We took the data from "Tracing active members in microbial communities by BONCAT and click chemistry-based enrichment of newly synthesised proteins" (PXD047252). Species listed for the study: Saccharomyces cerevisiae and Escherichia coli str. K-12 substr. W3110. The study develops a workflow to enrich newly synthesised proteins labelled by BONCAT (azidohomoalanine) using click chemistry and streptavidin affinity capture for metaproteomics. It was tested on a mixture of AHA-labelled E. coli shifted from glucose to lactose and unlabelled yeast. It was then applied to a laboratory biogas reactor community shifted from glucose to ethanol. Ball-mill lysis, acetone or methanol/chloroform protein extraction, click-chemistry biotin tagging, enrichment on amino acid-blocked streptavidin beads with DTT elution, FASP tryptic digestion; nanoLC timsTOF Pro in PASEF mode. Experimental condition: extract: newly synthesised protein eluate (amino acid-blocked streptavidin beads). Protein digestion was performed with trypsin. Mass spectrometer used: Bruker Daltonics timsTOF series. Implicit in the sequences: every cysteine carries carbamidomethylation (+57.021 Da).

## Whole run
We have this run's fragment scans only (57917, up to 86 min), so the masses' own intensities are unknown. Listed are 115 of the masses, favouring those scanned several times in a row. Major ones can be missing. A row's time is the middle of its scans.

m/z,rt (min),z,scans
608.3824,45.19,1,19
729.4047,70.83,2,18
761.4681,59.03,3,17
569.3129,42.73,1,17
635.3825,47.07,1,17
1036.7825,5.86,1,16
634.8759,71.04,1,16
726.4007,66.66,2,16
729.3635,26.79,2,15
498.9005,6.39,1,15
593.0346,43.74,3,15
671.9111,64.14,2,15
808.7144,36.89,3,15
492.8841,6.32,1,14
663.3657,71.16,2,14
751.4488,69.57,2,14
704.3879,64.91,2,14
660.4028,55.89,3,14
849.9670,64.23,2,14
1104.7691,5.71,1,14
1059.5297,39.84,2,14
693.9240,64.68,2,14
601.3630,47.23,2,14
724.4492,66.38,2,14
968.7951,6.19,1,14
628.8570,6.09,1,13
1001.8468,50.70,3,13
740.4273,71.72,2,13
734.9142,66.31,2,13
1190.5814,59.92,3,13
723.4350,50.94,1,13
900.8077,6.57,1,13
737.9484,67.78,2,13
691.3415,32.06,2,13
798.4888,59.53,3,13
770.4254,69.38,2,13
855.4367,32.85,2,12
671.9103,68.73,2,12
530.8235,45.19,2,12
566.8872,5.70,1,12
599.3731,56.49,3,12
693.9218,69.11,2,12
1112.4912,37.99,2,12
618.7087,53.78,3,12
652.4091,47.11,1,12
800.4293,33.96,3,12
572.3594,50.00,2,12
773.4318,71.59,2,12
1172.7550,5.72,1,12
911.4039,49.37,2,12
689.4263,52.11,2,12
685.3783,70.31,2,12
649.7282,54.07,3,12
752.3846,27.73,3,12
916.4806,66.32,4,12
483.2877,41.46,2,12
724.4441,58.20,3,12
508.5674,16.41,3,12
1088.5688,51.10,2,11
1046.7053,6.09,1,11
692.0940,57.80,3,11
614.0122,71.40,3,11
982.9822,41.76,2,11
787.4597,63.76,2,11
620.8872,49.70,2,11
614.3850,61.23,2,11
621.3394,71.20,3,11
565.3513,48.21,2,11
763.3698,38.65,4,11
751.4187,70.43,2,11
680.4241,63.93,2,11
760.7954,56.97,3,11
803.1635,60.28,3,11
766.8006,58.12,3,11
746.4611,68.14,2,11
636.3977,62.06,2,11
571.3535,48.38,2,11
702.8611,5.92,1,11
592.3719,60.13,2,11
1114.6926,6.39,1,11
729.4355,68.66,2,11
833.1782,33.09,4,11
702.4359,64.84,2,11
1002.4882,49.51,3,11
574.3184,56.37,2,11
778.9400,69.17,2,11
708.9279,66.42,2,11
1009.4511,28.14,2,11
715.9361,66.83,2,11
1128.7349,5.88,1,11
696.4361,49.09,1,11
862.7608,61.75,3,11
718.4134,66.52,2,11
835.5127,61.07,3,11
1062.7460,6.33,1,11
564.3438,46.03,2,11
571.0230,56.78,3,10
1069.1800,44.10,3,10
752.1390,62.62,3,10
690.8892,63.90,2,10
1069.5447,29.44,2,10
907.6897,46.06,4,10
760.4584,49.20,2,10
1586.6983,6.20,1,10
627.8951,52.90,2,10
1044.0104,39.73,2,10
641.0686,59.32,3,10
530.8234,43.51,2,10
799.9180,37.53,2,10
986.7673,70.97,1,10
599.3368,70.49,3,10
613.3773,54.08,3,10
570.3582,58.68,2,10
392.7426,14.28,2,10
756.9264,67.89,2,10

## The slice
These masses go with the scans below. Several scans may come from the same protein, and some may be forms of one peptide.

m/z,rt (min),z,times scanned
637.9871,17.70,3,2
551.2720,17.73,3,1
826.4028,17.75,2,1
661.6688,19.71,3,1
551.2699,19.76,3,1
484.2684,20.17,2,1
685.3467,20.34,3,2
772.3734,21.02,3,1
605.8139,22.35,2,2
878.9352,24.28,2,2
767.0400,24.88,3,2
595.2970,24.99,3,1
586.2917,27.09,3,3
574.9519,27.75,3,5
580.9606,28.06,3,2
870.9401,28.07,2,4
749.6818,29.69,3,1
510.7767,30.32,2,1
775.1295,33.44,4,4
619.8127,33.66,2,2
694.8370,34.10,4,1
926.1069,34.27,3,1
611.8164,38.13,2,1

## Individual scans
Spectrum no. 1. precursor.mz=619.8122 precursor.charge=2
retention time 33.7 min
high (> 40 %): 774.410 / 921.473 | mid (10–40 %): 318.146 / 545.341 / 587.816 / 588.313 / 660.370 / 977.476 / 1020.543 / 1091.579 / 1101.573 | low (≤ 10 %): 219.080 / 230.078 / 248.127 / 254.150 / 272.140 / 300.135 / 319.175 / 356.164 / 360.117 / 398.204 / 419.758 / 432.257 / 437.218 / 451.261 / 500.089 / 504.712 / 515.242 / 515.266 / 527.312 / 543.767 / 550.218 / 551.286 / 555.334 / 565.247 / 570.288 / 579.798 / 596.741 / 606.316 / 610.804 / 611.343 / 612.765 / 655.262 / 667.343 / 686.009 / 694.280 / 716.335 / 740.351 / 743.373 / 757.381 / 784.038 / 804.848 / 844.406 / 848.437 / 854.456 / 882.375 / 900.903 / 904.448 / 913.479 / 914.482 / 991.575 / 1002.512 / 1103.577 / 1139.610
Peptide call: M[+15.9949]AVFNDILGSR - 0.99
Fragment assignments: 319.18: y3 | 432.26: y4 | 545.34: y5 | 660.37: y6 | 774.41: y7 | 921.47: y8 | 1020.54: y9 | 1091.58: y10 | 219.08: b2 | 318.15: b3 | 694.28: b6 | 977.48: b9 | 757.38: y7-NH3 | 904.45: y8-NH3 | 254.15: b3-CH4SO | 300.14: b3-H2O | 743.37: b7-CH4SO | 913.48: b9-CH4SO | 587.82: parent-CH4SO++ | 610.80: parent-H2O++ | 230.08: int ND | 588.31: parent-CH4SO++ isotope

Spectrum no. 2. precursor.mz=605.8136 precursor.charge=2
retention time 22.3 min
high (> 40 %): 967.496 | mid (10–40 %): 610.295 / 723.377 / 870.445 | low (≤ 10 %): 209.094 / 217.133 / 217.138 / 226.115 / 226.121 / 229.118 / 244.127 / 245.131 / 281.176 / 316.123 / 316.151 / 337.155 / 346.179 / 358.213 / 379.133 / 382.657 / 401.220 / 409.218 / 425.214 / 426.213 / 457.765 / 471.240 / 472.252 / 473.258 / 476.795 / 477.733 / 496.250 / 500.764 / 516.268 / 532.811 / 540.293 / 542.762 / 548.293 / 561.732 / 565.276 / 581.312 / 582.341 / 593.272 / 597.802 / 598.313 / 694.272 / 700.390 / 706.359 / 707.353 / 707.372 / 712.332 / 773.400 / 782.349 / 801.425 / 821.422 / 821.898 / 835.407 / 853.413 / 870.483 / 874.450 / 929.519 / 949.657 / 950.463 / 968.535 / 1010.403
Peptide call: DKPFLNAYSR - 0.99
Fragment assignments: 425.21: y3 | 496.25: y4 | 610.30: y5 | 723.38: y6 | 870.45: y7 | 967.50: y8 | 548.29: y9++ | 244.13: b2 | 593.27: y5-NH3 | 706.36: y6-NH3 | 853.41: y7-NH3 | 950.46: y8-NH3 | 226.12: b2-H2O | 358.21: int PFL | 472.25: int PFLN

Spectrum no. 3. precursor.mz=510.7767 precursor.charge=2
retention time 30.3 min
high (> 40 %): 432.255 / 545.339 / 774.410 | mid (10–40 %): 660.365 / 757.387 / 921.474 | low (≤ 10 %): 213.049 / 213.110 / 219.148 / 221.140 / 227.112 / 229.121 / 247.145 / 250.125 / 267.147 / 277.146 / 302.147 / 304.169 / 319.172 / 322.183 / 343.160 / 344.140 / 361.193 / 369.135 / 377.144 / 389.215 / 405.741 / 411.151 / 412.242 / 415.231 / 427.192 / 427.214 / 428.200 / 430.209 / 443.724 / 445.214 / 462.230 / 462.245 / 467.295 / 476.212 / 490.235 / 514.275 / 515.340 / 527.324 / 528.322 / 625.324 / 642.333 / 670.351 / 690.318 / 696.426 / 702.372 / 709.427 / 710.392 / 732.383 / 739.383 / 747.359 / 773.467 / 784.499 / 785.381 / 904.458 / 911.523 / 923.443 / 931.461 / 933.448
Compared with scan 1, the neutral mass is about 218.07 Da lighter. Shared peaks include that scan's y3, y4, y5, y6, y7 and y8. Moved by the same mass: that scan's b6 to 476.21 (b4 here).
Peptide call: VFNDILGSR - 0.99
Fragment assignments: 319.17: y3 | 432.26: y4 | 545.34: y5 | 660.37: y6 | 774.41: y7 | 921.47: y8 | 247.15: b2 | 476.21: b4 | 702.37: b6 | 302.15: y3-NH3 | 415.23: y4-NH3 | 527.32: y5-H2O | 757.39: y7-NH3 | 904.46: y8-NH3 | 219.15: a2 | 343.16: int NDI | 377.14: int FND

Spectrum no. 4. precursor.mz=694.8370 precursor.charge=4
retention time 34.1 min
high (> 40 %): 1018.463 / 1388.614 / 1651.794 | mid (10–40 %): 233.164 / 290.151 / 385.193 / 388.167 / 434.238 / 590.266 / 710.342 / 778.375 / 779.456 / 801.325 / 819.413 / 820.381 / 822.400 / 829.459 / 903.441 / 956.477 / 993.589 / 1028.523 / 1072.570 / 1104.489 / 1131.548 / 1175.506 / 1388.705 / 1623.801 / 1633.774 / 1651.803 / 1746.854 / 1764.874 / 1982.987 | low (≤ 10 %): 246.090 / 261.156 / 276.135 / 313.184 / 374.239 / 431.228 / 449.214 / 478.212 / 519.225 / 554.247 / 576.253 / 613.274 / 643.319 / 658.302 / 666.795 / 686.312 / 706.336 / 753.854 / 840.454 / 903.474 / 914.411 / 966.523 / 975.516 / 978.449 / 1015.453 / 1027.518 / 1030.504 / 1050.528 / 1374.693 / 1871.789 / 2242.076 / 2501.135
Peptide call: GAFAMGGMAAFIPSKDEEHNNQVLNK - 0.90
Fragment assignments: 261.16: y2 | 374.24: y3 | 829.46: y7 | 966.52: y8 | 1651.80: y14 | 1764.87: y15 | 956.48: y16++ | 1982.99: y17 | 1027.52: y18++ | 2242.08: y20 | 276.14: b3 | 478.21: b5 | 1633.77: y14-H2O | 1746.85: y15-H2O | 710.34: b15-H2O++ | 246.09: int MGG | 290.15: int AFA | 313.18: int PSK

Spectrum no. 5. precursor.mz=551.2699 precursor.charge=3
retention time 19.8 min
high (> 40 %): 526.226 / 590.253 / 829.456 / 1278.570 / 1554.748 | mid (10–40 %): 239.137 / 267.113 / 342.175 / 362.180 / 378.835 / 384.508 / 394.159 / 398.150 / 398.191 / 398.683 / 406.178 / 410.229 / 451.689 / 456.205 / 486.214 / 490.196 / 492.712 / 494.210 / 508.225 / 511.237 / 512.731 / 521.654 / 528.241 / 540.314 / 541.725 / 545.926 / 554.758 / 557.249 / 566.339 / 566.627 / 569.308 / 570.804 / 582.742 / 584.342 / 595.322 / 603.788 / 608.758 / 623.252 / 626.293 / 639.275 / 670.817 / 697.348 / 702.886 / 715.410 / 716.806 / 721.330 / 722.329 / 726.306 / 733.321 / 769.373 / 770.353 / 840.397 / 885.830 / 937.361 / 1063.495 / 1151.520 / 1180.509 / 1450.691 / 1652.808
Peptide call: PSKDEEHNNQVLNK - 0.99
Fragment assignments: 715.41: y6 | 829.46: y7 | 1554.75: y13 | 526.23: b9++ | 590.25: b10++ | 1278.57: b11 | 584.34: y5-NH3 | 1450.69: y12-NH3 | 342.18: int NQV | 494.21: int HNNQ

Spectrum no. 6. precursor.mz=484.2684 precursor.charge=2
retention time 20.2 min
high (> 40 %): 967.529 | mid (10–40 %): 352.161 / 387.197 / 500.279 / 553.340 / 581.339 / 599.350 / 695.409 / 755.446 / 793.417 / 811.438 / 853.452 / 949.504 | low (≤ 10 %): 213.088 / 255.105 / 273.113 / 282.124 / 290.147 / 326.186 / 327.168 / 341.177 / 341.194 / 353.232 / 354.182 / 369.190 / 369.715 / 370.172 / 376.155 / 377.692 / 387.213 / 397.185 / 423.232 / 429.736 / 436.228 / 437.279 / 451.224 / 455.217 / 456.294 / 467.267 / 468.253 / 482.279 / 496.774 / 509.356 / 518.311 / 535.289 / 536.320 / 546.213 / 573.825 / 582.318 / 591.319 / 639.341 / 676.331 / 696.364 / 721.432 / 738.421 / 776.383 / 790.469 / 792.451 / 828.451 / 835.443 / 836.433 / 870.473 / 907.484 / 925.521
Peptide call: PDRVLPDR - 0.99
Fragment assignments: 290.15: y2 | 387.20: y3 | 500.28: y4 | 599.35: y5 | 755.45: y6 | 870.47: y7 | 213.09: b2 | 369.19: b3 | 468.25: b4 | 581.34: b5 | 793.42: b7 | 370.17: y3-NH3 | 482.28: y4-H2O | 582.32: y5-NH3 | 738.42: y6-NH3 | 369.72: y6-NH3++ | 853.45: y7-NH3 | 352.16: b3-NH3 | 451.22: b4-NH3 | 776.38: b7-NH3 | 341.19: a3 | 553.34: a5 | 967.53: parent

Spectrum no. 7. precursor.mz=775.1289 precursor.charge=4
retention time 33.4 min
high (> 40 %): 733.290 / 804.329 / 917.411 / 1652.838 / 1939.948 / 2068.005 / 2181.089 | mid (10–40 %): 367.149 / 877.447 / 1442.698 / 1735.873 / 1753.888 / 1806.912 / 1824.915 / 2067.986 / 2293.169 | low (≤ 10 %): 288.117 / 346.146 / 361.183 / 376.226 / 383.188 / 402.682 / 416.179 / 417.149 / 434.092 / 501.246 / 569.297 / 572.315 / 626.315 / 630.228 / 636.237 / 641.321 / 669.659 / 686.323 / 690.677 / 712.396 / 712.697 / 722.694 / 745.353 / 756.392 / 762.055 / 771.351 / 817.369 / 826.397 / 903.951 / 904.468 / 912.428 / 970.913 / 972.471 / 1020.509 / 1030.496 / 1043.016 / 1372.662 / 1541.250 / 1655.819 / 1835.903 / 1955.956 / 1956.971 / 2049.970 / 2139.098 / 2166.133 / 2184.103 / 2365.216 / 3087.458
Peptide call: KNQLEVMREQDAPITADQLLAPCDGER - 0.90
Fragment assignments: 361.18: y3 | 636.24: y5 | 733.29: y6 | 367.15: y6++ | 804.33: y7 | 917.41: y8 | 1030.50: y9 | 712.40: b6 | 1442.70: b12 | 1652.84: b14 | 1753.89: b15 | 877.45: b15++ | 1824.92: b16 | 1939.95: b17 | 2068.01: b18 | 2181.09: b19 | 2365.22: b21 | 912.43: y17-H2O++ | 1735.87: b15-H2O | 1806.91: b16-H2O | 903.95: b16-H2O++ | 288.12: int TAD | 416.18: int TADQ | 626.32: int PITADQ

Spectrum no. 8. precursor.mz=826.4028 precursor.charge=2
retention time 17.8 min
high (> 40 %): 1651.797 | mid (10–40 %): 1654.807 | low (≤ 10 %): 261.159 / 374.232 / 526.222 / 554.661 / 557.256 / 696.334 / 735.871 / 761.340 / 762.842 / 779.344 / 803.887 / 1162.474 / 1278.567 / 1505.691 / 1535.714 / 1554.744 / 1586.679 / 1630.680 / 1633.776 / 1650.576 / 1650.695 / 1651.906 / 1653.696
Same neutral mass as scan 5, in a different charge state, but 2 min earlier. Shared peaks include that scan's b9++, b11 and y13.
Peptide call: PSKDEEHNNQVLNK - 0.90
Fragment assignments: 261.16: y2 | 1554.74: y13 | 557.26: b5 | 526.22: b9++ | 1278.57: b11 | 696.33: b12++ | 1505.69: b13 | 1162.47: b10-NH3 | 1651.80: parent

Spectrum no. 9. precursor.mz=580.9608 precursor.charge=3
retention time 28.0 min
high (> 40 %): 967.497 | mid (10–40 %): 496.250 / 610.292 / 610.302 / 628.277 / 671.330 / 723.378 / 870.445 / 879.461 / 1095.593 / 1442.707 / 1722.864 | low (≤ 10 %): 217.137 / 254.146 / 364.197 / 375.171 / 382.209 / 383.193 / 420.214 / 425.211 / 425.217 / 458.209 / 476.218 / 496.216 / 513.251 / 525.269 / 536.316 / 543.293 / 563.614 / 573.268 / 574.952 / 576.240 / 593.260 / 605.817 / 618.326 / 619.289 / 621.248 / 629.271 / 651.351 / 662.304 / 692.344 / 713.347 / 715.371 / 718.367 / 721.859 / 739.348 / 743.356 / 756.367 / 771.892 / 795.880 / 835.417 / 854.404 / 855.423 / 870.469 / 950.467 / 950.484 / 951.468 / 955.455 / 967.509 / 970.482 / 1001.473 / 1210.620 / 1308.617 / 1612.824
Compared with scan 2, the neutral mass is about 530.25 Da heavier. The peaks in common include that scan's y3, y4, y5, y6, y7 and y8.
Peptide call: QAVTMDKPFLNAYSR - 0.99
Fragment assignments: 425.22: y3 | 496.25: y4 | 610.29: y5 | 723.38: y6 | 870.45: y7 | 967.50: y8 | 1095.59: y9 | 1210.62: y10 | 605.82: y10++ | 671.33: y11++ | 1442.71: y12 | 721.86: y12++ | 1612.82: y14 | 593.26: y5-NH3 | 950.47: y8-NH3 | 713.35: y12-NH3++ | 382.21: b4-H2O | 383.19: b4-NH3 | 513.25: b5-H2O | 628.28: b6-H2O | 756.37: b7-H2O | 854.40: b8-NH3 | 1001.47: b9-NH3 | 574.95: parent-H2O+++ | 375.17: int MDK | 476.22: int TMDK | 543.29: int PFLNA | 951.47: y8-NH3 isotope

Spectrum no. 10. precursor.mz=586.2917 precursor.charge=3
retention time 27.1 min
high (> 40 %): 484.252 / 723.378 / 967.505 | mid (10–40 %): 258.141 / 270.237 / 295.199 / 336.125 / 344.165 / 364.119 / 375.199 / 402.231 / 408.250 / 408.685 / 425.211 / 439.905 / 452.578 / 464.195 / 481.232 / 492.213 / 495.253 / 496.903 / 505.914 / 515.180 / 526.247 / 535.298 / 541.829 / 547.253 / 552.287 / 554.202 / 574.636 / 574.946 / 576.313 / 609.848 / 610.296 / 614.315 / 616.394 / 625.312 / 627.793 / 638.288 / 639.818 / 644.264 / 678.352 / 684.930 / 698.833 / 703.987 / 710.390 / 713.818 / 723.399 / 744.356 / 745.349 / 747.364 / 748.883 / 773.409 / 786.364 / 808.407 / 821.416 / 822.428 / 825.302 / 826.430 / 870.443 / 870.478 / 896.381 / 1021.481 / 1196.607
Relative to scan 9, the neutral mass is about 15.99 Da heavier. The peaks in common include that scan's y3, y5, y6, y7 and y8.
Peptide call: QAVTM[+15.9949]DKPFLNAYSR - 0.90
Fragment assignments: 425.21: y3 | 610.30: y5 | 723.38: y6 | 870.44: y7 | 967.51: y8 | 484.25: y8++ | 547.25: b5 | 644.26: b6-H2O | 364.12: int TM[+15.9949]D | 375.20: int FLN | 492.21: int TM[+15.9949]DK

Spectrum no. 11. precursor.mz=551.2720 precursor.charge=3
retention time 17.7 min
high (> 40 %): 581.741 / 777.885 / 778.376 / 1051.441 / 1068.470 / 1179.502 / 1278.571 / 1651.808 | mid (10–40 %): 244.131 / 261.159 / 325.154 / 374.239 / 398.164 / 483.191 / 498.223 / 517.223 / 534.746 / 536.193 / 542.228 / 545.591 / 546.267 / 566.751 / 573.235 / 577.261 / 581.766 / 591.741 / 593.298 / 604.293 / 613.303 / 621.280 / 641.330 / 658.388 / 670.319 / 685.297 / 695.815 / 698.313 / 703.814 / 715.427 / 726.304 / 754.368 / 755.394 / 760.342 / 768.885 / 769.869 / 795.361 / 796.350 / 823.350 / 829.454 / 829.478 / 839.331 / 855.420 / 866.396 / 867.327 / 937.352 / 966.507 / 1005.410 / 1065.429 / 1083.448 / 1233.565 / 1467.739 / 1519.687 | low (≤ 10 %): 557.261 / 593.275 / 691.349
The same neutral mass as scan 8, in a different charge state and at about the same time. Recurring here: scan 8's b5, b11 and y2.
Peptide call: PSKDEEHNNQVLNK - 0.99
Fragment assignments: 261.16: y2 | 374.24: y3 | 829.45: y7 | 966.51: y8 | 670.32: y11++ | 1467.74: y12 | 777.89: y13++ | 557.26: b5 | 823.35: b7 | 1051.44: b9 | 1179.50: b10 | 1278.57: b11 | 244.13: y2-NH3 | 604.29: y10-NH3++ | 768.89: y13-H2O++ | 517.22: b9-H2O++ | 581.74: b10-NH3++ | 795.36: a7 | 545.59: parent-NH3+++ | 1651.81: parent

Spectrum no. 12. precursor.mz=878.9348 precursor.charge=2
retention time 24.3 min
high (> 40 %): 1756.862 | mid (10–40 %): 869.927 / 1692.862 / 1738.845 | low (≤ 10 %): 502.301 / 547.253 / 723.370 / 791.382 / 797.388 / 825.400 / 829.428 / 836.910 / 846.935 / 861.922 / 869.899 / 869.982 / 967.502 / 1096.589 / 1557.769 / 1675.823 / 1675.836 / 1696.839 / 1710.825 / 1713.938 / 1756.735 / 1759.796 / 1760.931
Same neutral mass as scan 10, at another charge, but 3 min earlier. The peaks in common include scan 10's b5, y6 and y8.
Peptide call: QAVTM[+15.9949]DKPFLNAYSR - 0.90
Fragment assignments: 723.37: y6 | 967.50: y8 | 1557.77: y13 | 547.25: b5 | 846.94: parent-CH4SO++ | 869.93: parent-H2O++ | 1756.86: parent

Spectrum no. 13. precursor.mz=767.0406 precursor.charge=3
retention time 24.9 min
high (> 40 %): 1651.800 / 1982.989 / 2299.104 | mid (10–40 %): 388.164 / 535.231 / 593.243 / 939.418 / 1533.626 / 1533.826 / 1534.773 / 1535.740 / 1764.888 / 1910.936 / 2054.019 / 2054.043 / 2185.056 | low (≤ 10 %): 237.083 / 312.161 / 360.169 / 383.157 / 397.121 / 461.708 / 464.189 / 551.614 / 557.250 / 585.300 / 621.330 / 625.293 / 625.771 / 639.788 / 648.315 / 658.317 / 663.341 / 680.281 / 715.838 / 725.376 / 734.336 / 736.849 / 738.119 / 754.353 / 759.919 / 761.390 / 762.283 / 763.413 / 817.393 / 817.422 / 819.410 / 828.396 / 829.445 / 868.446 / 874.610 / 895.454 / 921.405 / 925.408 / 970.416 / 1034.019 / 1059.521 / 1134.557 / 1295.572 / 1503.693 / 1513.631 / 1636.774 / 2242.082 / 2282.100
Compared with scan 4, this peptide measures about 477.22 Da lighter. Shared peaks include scan 4's y7, y14, y15, y17 and y20.
Peptide call: GGMAAFIPSKDEEHNNQVLNK - 0.85
Fragment assignments: 829.45: y7 | 1651.80: y14 | 1764.89: y15 | 1982.99: y17 | 2054.02: y18 | 2185.06: y19 | 2242.08: y20 | 388.16: b5 | 535.23: b6 | 648.32: b7 | 817.39: y14-H2O++ | 360.17: a5 | 2299.10: parent | 557.25: int PSKDE

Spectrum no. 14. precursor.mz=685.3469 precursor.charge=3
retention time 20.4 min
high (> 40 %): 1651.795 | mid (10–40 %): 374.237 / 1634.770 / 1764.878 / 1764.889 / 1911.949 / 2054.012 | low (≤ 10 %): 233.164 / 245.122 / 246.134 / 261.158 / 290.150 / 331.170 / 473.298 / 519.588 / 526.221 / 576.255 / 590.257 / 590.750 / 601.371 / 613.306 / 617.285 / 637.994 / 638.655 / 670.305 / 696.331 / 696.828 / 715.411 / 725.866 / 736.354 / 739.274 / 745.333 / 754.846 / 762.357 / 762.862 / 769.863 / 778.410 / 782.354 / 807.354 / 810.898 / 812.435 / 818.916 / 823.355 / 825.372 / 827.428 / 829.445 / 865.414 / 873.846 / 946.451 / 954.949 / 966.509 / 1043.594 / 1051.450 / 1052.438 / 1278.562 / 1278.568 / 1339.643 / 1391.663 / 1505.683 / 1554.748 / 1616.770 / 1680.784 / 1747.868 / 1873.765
Against scan 13, this peptide measures about 245.08 Da lighter. Recurring here: scan 13's y7, y14 and y15. Shifted by that mass: scan 13's b6 to 290.15 (b3 here).
Peptide call: AAFIPSKDEEHNNQVLNK - 0.99
Fragment assignments: 261.16: y2 | 374.24: y3 | 601.37: y5 | 829.45: y7 | 966.51: y8 | 1554.75: y13 | 1651.80: y14 | 1764.89: y15 | 1911.95: y16 | 290.15: b3 | 715.41: b7 | 613.31: b11++ | 1339.64: b12 | 670.31: b12++ | 1680.78: b15 | 1634.77: y14-NH3 | 1747.87: y15-NH3 | 812.44: b8-H2O | 782.35: b14-H2O++ | 2054.01: parent

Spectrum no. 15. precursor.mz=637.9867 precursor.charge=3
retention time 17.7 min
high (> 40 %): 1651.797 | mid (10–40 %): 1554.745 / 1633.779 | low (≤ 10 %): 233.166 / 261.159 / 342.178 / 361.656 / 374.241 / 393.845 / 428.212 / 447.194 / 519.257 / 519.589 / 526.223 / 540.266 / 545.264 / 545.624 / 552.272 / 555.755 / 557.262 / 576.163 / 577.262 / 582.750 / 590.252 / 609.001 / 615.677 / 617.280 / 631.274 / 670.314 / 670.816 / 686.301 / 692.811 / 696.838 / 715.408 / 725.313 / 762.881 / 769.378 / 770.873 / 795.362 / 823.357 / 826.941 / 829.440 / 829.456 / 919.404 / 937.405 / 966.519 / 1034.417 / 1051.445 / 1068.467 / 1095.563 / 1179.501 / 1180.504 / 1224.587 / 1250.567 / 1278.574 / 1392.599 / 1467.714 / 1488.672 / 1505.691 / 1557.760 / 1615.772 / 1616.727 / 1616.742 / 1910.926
Relative to scan 14, this peptide measures about 142.08 Da lighter. Shared peaks include that scan's y3, y7, y8 and y13.
Peptide call: FIPSKDEEHNNQVLNK - 0.99
Fragment assignments: 374.24: y3 | 715.41: y6 | 829.46: y7 | 966.52: y8 | 1095.56: y9 | 1224.59: y10 | 670.31: y11++ | 1467.71: y12 | 1554.75: y13 | 261.16: b2 | 1651.80: b14 | 769.38: y13-NH3++ | 1180.50: b10-NH3 | 1633.78: b14-H2O | 233.17: a2 | 342.18: int NQV | 428.21: int PSKD | 686.30: int PSKDEE | 670.82: y11++ isotope

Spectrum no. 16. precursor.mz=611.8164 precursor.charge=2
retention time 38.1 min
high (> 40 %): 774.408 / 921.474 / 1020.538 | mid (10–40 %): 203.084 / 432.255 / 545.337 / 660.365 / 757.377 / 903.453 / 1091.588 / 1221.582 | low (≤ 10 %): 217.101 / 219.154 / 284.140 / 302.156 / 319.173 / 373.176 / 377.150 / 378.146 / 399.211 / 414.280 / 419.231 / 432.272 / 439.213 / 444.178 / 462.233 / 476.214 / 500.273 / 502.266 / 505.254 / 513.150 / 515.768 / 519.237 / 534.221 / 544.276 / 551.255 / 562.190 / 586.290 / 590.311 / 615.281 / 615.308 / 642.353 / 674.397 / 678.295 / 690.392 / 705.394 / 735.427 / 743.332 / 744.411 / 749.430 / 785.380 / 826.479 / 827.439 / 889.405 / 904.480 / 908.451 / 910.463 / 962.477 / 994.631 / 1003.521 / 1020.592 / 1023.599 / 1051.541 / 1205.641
Compared with scan 1, the neutral mass is about 15.99 Da lighter. The peaks in common include that scan's y3, y4, y5, y6, y7, y8, y9 and y10. Moved by the same mass: scan 1's b2 to 203.08, b3 to 302.16, b6 to 678.30.
Peptide call: MAVFNDILGSR - 0.99
Fragment assignments: 319.17: y3 | 432.26: y4 | 545.34: y5 | 660.37: y6 | 774.41: y7 | 921.47: y8 | 1020.54: y9 | 1091.59: y10 | 203.08: b2 | 302.16: b3 | 678.30: b6 | 642.35: y6-H2O | 757.38: y7-NH3 | 903.45: y8-H2O | 1003.52: y9-NH3 | 502.27: y9-NH3++ | 284.14: b3-H2O | 476.21: int VFND

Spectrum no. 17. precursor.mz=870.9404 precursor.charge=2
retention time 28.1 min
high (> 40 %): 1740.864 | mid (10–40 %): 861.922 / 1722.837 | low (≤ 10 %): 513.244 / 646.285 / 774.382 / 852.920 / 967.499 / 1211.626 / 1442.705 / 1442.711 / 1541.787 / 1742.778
Peptide call: QAVTMDKPFLNAYSR - 0.90
Fragment assignments: 967.50: y8 | 1442.71: y12 | 1541.79: y13 | 646.29: b6 | 774.38: b7 | 513.24: b5-H2O | 1740.86: parent

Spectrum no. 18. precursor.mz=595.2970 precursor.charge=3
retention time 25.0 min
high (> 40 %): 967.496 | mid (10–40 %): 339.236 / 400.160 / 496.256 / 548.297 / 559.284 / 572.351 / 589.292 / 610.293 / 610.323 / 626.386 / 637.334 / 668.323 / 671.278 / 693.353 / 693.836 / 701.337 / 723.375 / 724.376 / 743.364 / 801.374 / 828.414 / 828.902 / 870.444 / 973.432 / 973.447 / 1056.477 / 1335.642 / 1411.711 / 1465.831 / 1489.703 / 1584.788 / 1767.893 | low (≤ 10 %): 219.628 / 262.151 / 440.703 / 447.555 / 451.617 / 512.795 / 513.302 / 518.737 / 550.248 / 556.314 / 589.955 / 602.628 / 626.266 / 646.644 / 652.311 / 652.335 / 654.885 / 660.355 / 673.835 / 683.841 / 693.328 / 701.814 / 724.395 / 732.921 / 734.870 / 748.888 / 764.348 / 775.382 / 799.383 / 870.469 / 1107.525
Peptide call: [+43.0058]-QAVTMDKPFLNAYSR - 0.40
Fragment assignments: 262.15: y2 | 496.26: y4 | 610.29: y5 | 723.38: y6 | 870.44: y7 | 967.50: y8 | 548.30: y9++ | 671.28: b6-H2O | 799.38: b7-H2O | 589.29: parent-H2O+++

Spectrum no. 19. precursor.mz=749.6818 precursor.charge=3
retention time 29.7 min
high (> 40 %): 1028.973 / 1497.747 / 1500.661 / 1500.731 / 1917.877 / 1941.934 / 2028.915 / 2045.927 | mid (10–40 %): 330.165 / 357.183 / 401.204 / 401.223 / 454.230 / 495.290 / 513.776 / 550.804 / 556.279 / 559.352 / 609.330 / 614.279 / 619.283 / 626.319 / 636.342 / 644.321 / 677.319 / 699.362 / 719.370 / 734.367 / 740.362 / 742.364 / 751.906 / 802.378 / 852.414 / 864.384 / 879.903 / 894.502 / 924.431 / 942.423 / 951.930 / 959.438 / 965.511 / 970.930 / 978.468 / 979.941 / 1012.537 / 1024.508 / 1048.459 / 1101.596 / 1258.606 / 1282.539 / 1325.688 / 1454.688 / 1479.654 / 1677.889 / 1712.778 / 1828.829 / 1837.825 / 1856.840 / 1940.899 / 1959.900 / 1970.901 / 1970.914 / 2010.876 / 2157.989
Peptide call: SLEANNGHDGTWIAHPGLADTA - 0.90
Fragment assignments: 644.32: y7 | 852.41: y9 | 965.51: y10 | 1917.88: y19 | 959.44: y19++ | 330.17: b3 | 401.20: b4 | 1282.54: b12 | 802.38: b15++ | 1941.93: b19 | 1028.97: b20++ | 2157.99: b21 | 626.32: y7-H2O | 1828.83: y18-H2O | 2028.92: y20-H2O | 454.23: int PGLAD

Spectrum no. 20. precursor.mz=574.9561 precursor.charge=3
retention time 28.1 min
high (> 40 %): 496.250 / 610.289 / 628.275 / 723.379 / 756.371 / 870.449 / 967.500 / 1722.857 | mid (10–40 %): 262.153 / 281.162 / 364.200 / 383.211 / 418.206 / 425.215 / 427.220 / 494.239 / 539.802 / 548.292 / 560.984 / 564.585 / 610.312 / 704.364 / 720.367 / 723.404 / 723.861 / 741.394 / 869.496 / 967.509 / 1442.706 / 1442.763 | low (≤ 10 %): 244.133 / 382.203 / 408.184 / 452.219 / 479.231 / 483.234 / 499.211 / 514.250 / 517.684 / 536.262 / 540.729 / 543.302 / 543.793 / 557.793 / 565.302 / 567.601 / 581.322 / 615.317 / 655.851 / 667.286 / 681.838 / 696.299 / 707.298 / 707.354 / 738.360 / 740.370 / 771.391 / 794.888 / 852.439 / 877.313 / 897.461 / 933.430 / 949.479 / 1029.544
Peptide call: unidentified

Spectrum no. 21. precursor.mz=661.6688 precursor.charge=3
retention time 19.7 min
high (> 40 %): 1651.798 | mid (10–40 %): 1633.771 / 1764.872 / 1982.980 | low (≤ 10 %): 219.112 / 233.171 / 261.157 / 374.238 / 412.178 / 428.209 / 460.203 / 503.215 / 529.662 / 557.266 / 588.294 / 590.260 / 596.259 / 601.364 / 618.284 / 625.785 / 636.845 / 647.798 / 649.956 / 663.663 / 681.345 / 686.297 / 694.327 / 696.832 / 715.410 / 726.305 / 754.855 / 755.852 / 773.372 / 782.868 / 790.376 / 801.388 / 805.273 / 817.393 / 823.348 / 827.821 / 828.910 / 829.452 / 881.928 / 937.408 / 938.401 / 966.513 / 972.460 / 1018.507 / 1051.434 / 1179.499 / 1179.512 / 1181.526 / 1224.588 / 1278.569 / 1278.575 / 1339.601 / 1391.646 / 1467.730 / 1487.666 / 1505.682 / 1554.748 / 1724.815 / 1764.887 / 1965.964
Relative to scan 14, the neutral mass is about 71.03 Da lighter. The peaks in common include that scan's y2, y3, y5, y7, y8, y13, y14 and y15. Moved by the same mass: that scan's b3 to 219.11 (b2 here).
Peptide call: AFIPSKDEEHNNQVLNK - 0.99
Fragment assignments: 261.16: y2 | 374.24: y3 | 601.36: y5 | 715.41: y6 | 829.45: y7 | 966.51: y8 | 1224.59: y10 | 1339.60: y11 | 1467.73: y12 | 1554.75: y13 | 1651.80: y14 | 1764.89: y15 | 219.11: b2 | 755.85: b13++ | 1633.77: y14-H2O | 817.39: y14-H2O++ | 625.79: b11-H2O++ | 1982.98: parent | 460.20: int SKDE | 686.30: int PSKDEE

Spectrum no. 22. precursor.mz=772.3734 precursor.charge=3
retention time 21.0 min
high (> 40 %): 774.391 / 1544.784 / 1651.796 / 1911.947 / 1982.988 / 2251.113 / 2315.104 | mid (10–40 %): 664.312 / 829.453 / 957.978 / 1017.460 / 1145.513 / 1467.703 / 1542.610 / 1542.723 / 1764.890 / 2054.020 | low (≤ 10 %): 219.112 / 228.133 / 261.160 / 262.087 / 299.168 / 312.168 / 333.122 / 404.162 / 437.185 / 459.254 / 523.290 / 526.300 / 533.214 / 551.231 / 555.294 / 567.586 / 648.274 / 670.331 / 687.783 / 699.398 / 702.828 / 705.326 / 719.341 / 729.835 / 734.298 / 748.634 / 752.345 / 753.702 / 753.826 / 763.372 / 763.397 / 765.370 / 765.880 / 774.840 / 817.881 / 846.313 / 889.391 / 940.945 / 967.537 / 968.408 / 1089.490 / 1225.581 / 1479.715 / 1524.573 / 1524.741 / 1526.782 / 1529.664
Against scan 13, this peptide measures about 16.00 Da heavier. Recurring here: that scan's y7, y14, y15, y17 and y18. Moved by the same mass: scan 13's b5 to 404.16, b6 to 551.23, b7 to 664.31.
Peptide call: GGM[+15.9949]AAFIPSKDEEHNNQVLNK - 0.90
Fragment assignments: 261.16: y2 | 829.45: y7 | 1467.70: y12 | 1651.80: y14 | 1764.89: y15 | 1911.95: y16 | 1982.99: y17 | 2054.02: y18 | 262.09: b3 | 333.12: b4 | 404.16: b5 | 551.23: b6 | 664.31: b7 | 817.88: y14-NH3++ | 533.21: b6-H2O | 2315.10: parent | 437.19: int M[+15.9949]AAF

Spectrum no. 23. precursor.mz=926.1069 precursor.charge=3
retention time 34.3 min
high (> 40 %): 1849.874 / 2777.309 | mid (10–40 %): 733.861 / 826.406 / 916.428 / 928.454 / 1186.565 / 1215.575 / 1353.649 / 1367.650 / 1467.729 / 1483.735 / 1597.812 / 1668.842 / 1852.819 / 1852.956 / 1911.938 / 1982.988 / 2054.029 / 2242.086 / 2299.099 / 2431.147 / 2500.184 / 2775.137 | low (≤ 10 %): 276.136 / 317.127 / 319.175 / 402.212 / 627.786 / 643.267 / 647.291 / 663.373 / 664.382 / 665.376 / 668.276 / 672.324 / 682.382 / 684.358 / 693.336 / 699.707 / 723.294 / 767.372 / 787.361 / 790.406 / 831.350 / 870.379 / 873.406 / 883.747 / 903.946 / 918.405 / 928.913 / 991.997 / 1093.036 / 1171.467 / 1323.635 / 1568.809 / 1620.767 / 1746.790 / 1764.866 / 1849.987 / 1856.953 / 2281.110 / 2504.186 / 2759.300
Same neutral mass as scan 4, at another charge and at about the same time. The peaks in common include that scan's b3, y15, y17 and y20.
Peptide call: GAFAMGGMAAFIPSKDEEHNNQVLNK - 0.90
Fragment assignments: 1467.73: y12 | 826.41: y14++ | 1764.87: y15 | 1911.94: y16 | 1982.99: y17 | 992.00: y17++ | 2054.03: y18 | 1093.04: y19++ | 2242.09: y20 | 2299.10: y21 | 1215.58: y22++ | 276.14: b3 | 723.29: b8 | 2281.11: y21-H2O | 317.13: int AMGG

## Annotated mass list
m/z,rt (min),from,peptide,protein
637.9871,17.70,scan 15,FIPSKDEEHNNQVLNK,aceB
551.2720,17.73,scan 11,PSKDEEHNNQVLNK,aceB
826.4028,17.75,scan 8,PSKDEEHNNQVLNK,aceB
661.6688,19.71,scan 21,AFIPSKDEEHNNQVLNK,aceB
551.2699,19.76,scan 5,PSKDEEHNNQVLNK,aceB
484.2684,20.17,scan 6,PDRVLPDR,aceB
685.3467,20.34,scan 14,AAFIPSKDEEHNNQVLNK,aceB
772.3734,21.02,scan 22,GGM[+15.9949]AAFIPSKDEEHNNQVLNK,aceB
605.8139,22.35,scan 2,DKPFLNAYSR,aceB
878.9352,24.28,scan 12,QAVTM[+15.9949]DKPFLNAYSR,aceB
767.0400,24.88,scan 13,GGMAAFIPSKDEEHNNQVLNK,aceB
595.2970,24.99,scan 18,[+43.0058]-QAVTMDKPFLNAYSR (only a guess),"aceB, if the peptide is right"
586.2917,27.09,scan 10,QAVTM[+15.9949]DKPFLNAYSR,aceB
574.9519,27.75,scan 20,unknown,-
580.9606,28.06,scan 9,QAVTMDKPFLNAYSR,aceB
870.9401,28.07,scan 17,QAVTMDKPFLNAYSR,aceB
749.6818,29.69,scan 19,SLEANNGHDGTWIAHPGLADTA,aceB
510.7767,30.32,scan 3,VFNDILGSR,aceB
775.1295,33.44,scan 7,KNQLEVMREQDAPITADQLLAPCDGER,aceB
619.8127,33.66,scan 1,M[+15.9949]AVFNDILGSR,aceB
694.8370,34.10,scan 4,GAFAMGGMAAFIPSKDEEHNNQVLNK,aceB
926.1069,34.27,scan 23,GAFAMGGMAAFIPSKDEEHNNQVLNK,aceB
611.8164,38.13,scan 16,MAVFNDILGSR,aceB

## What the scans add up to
- Scans 1, 2, 3, 4, 5, 6, 7, 8, 9, 10, 11, 12, 13, 14, 15, 16, 17, 19, 21, 22 and 23: 13 peptides of Malate synthase A (aceB, P08997). These scans cover residues 291-313, 323-348 and 354-413 of its 533 residues. Scan 18 may belong here too.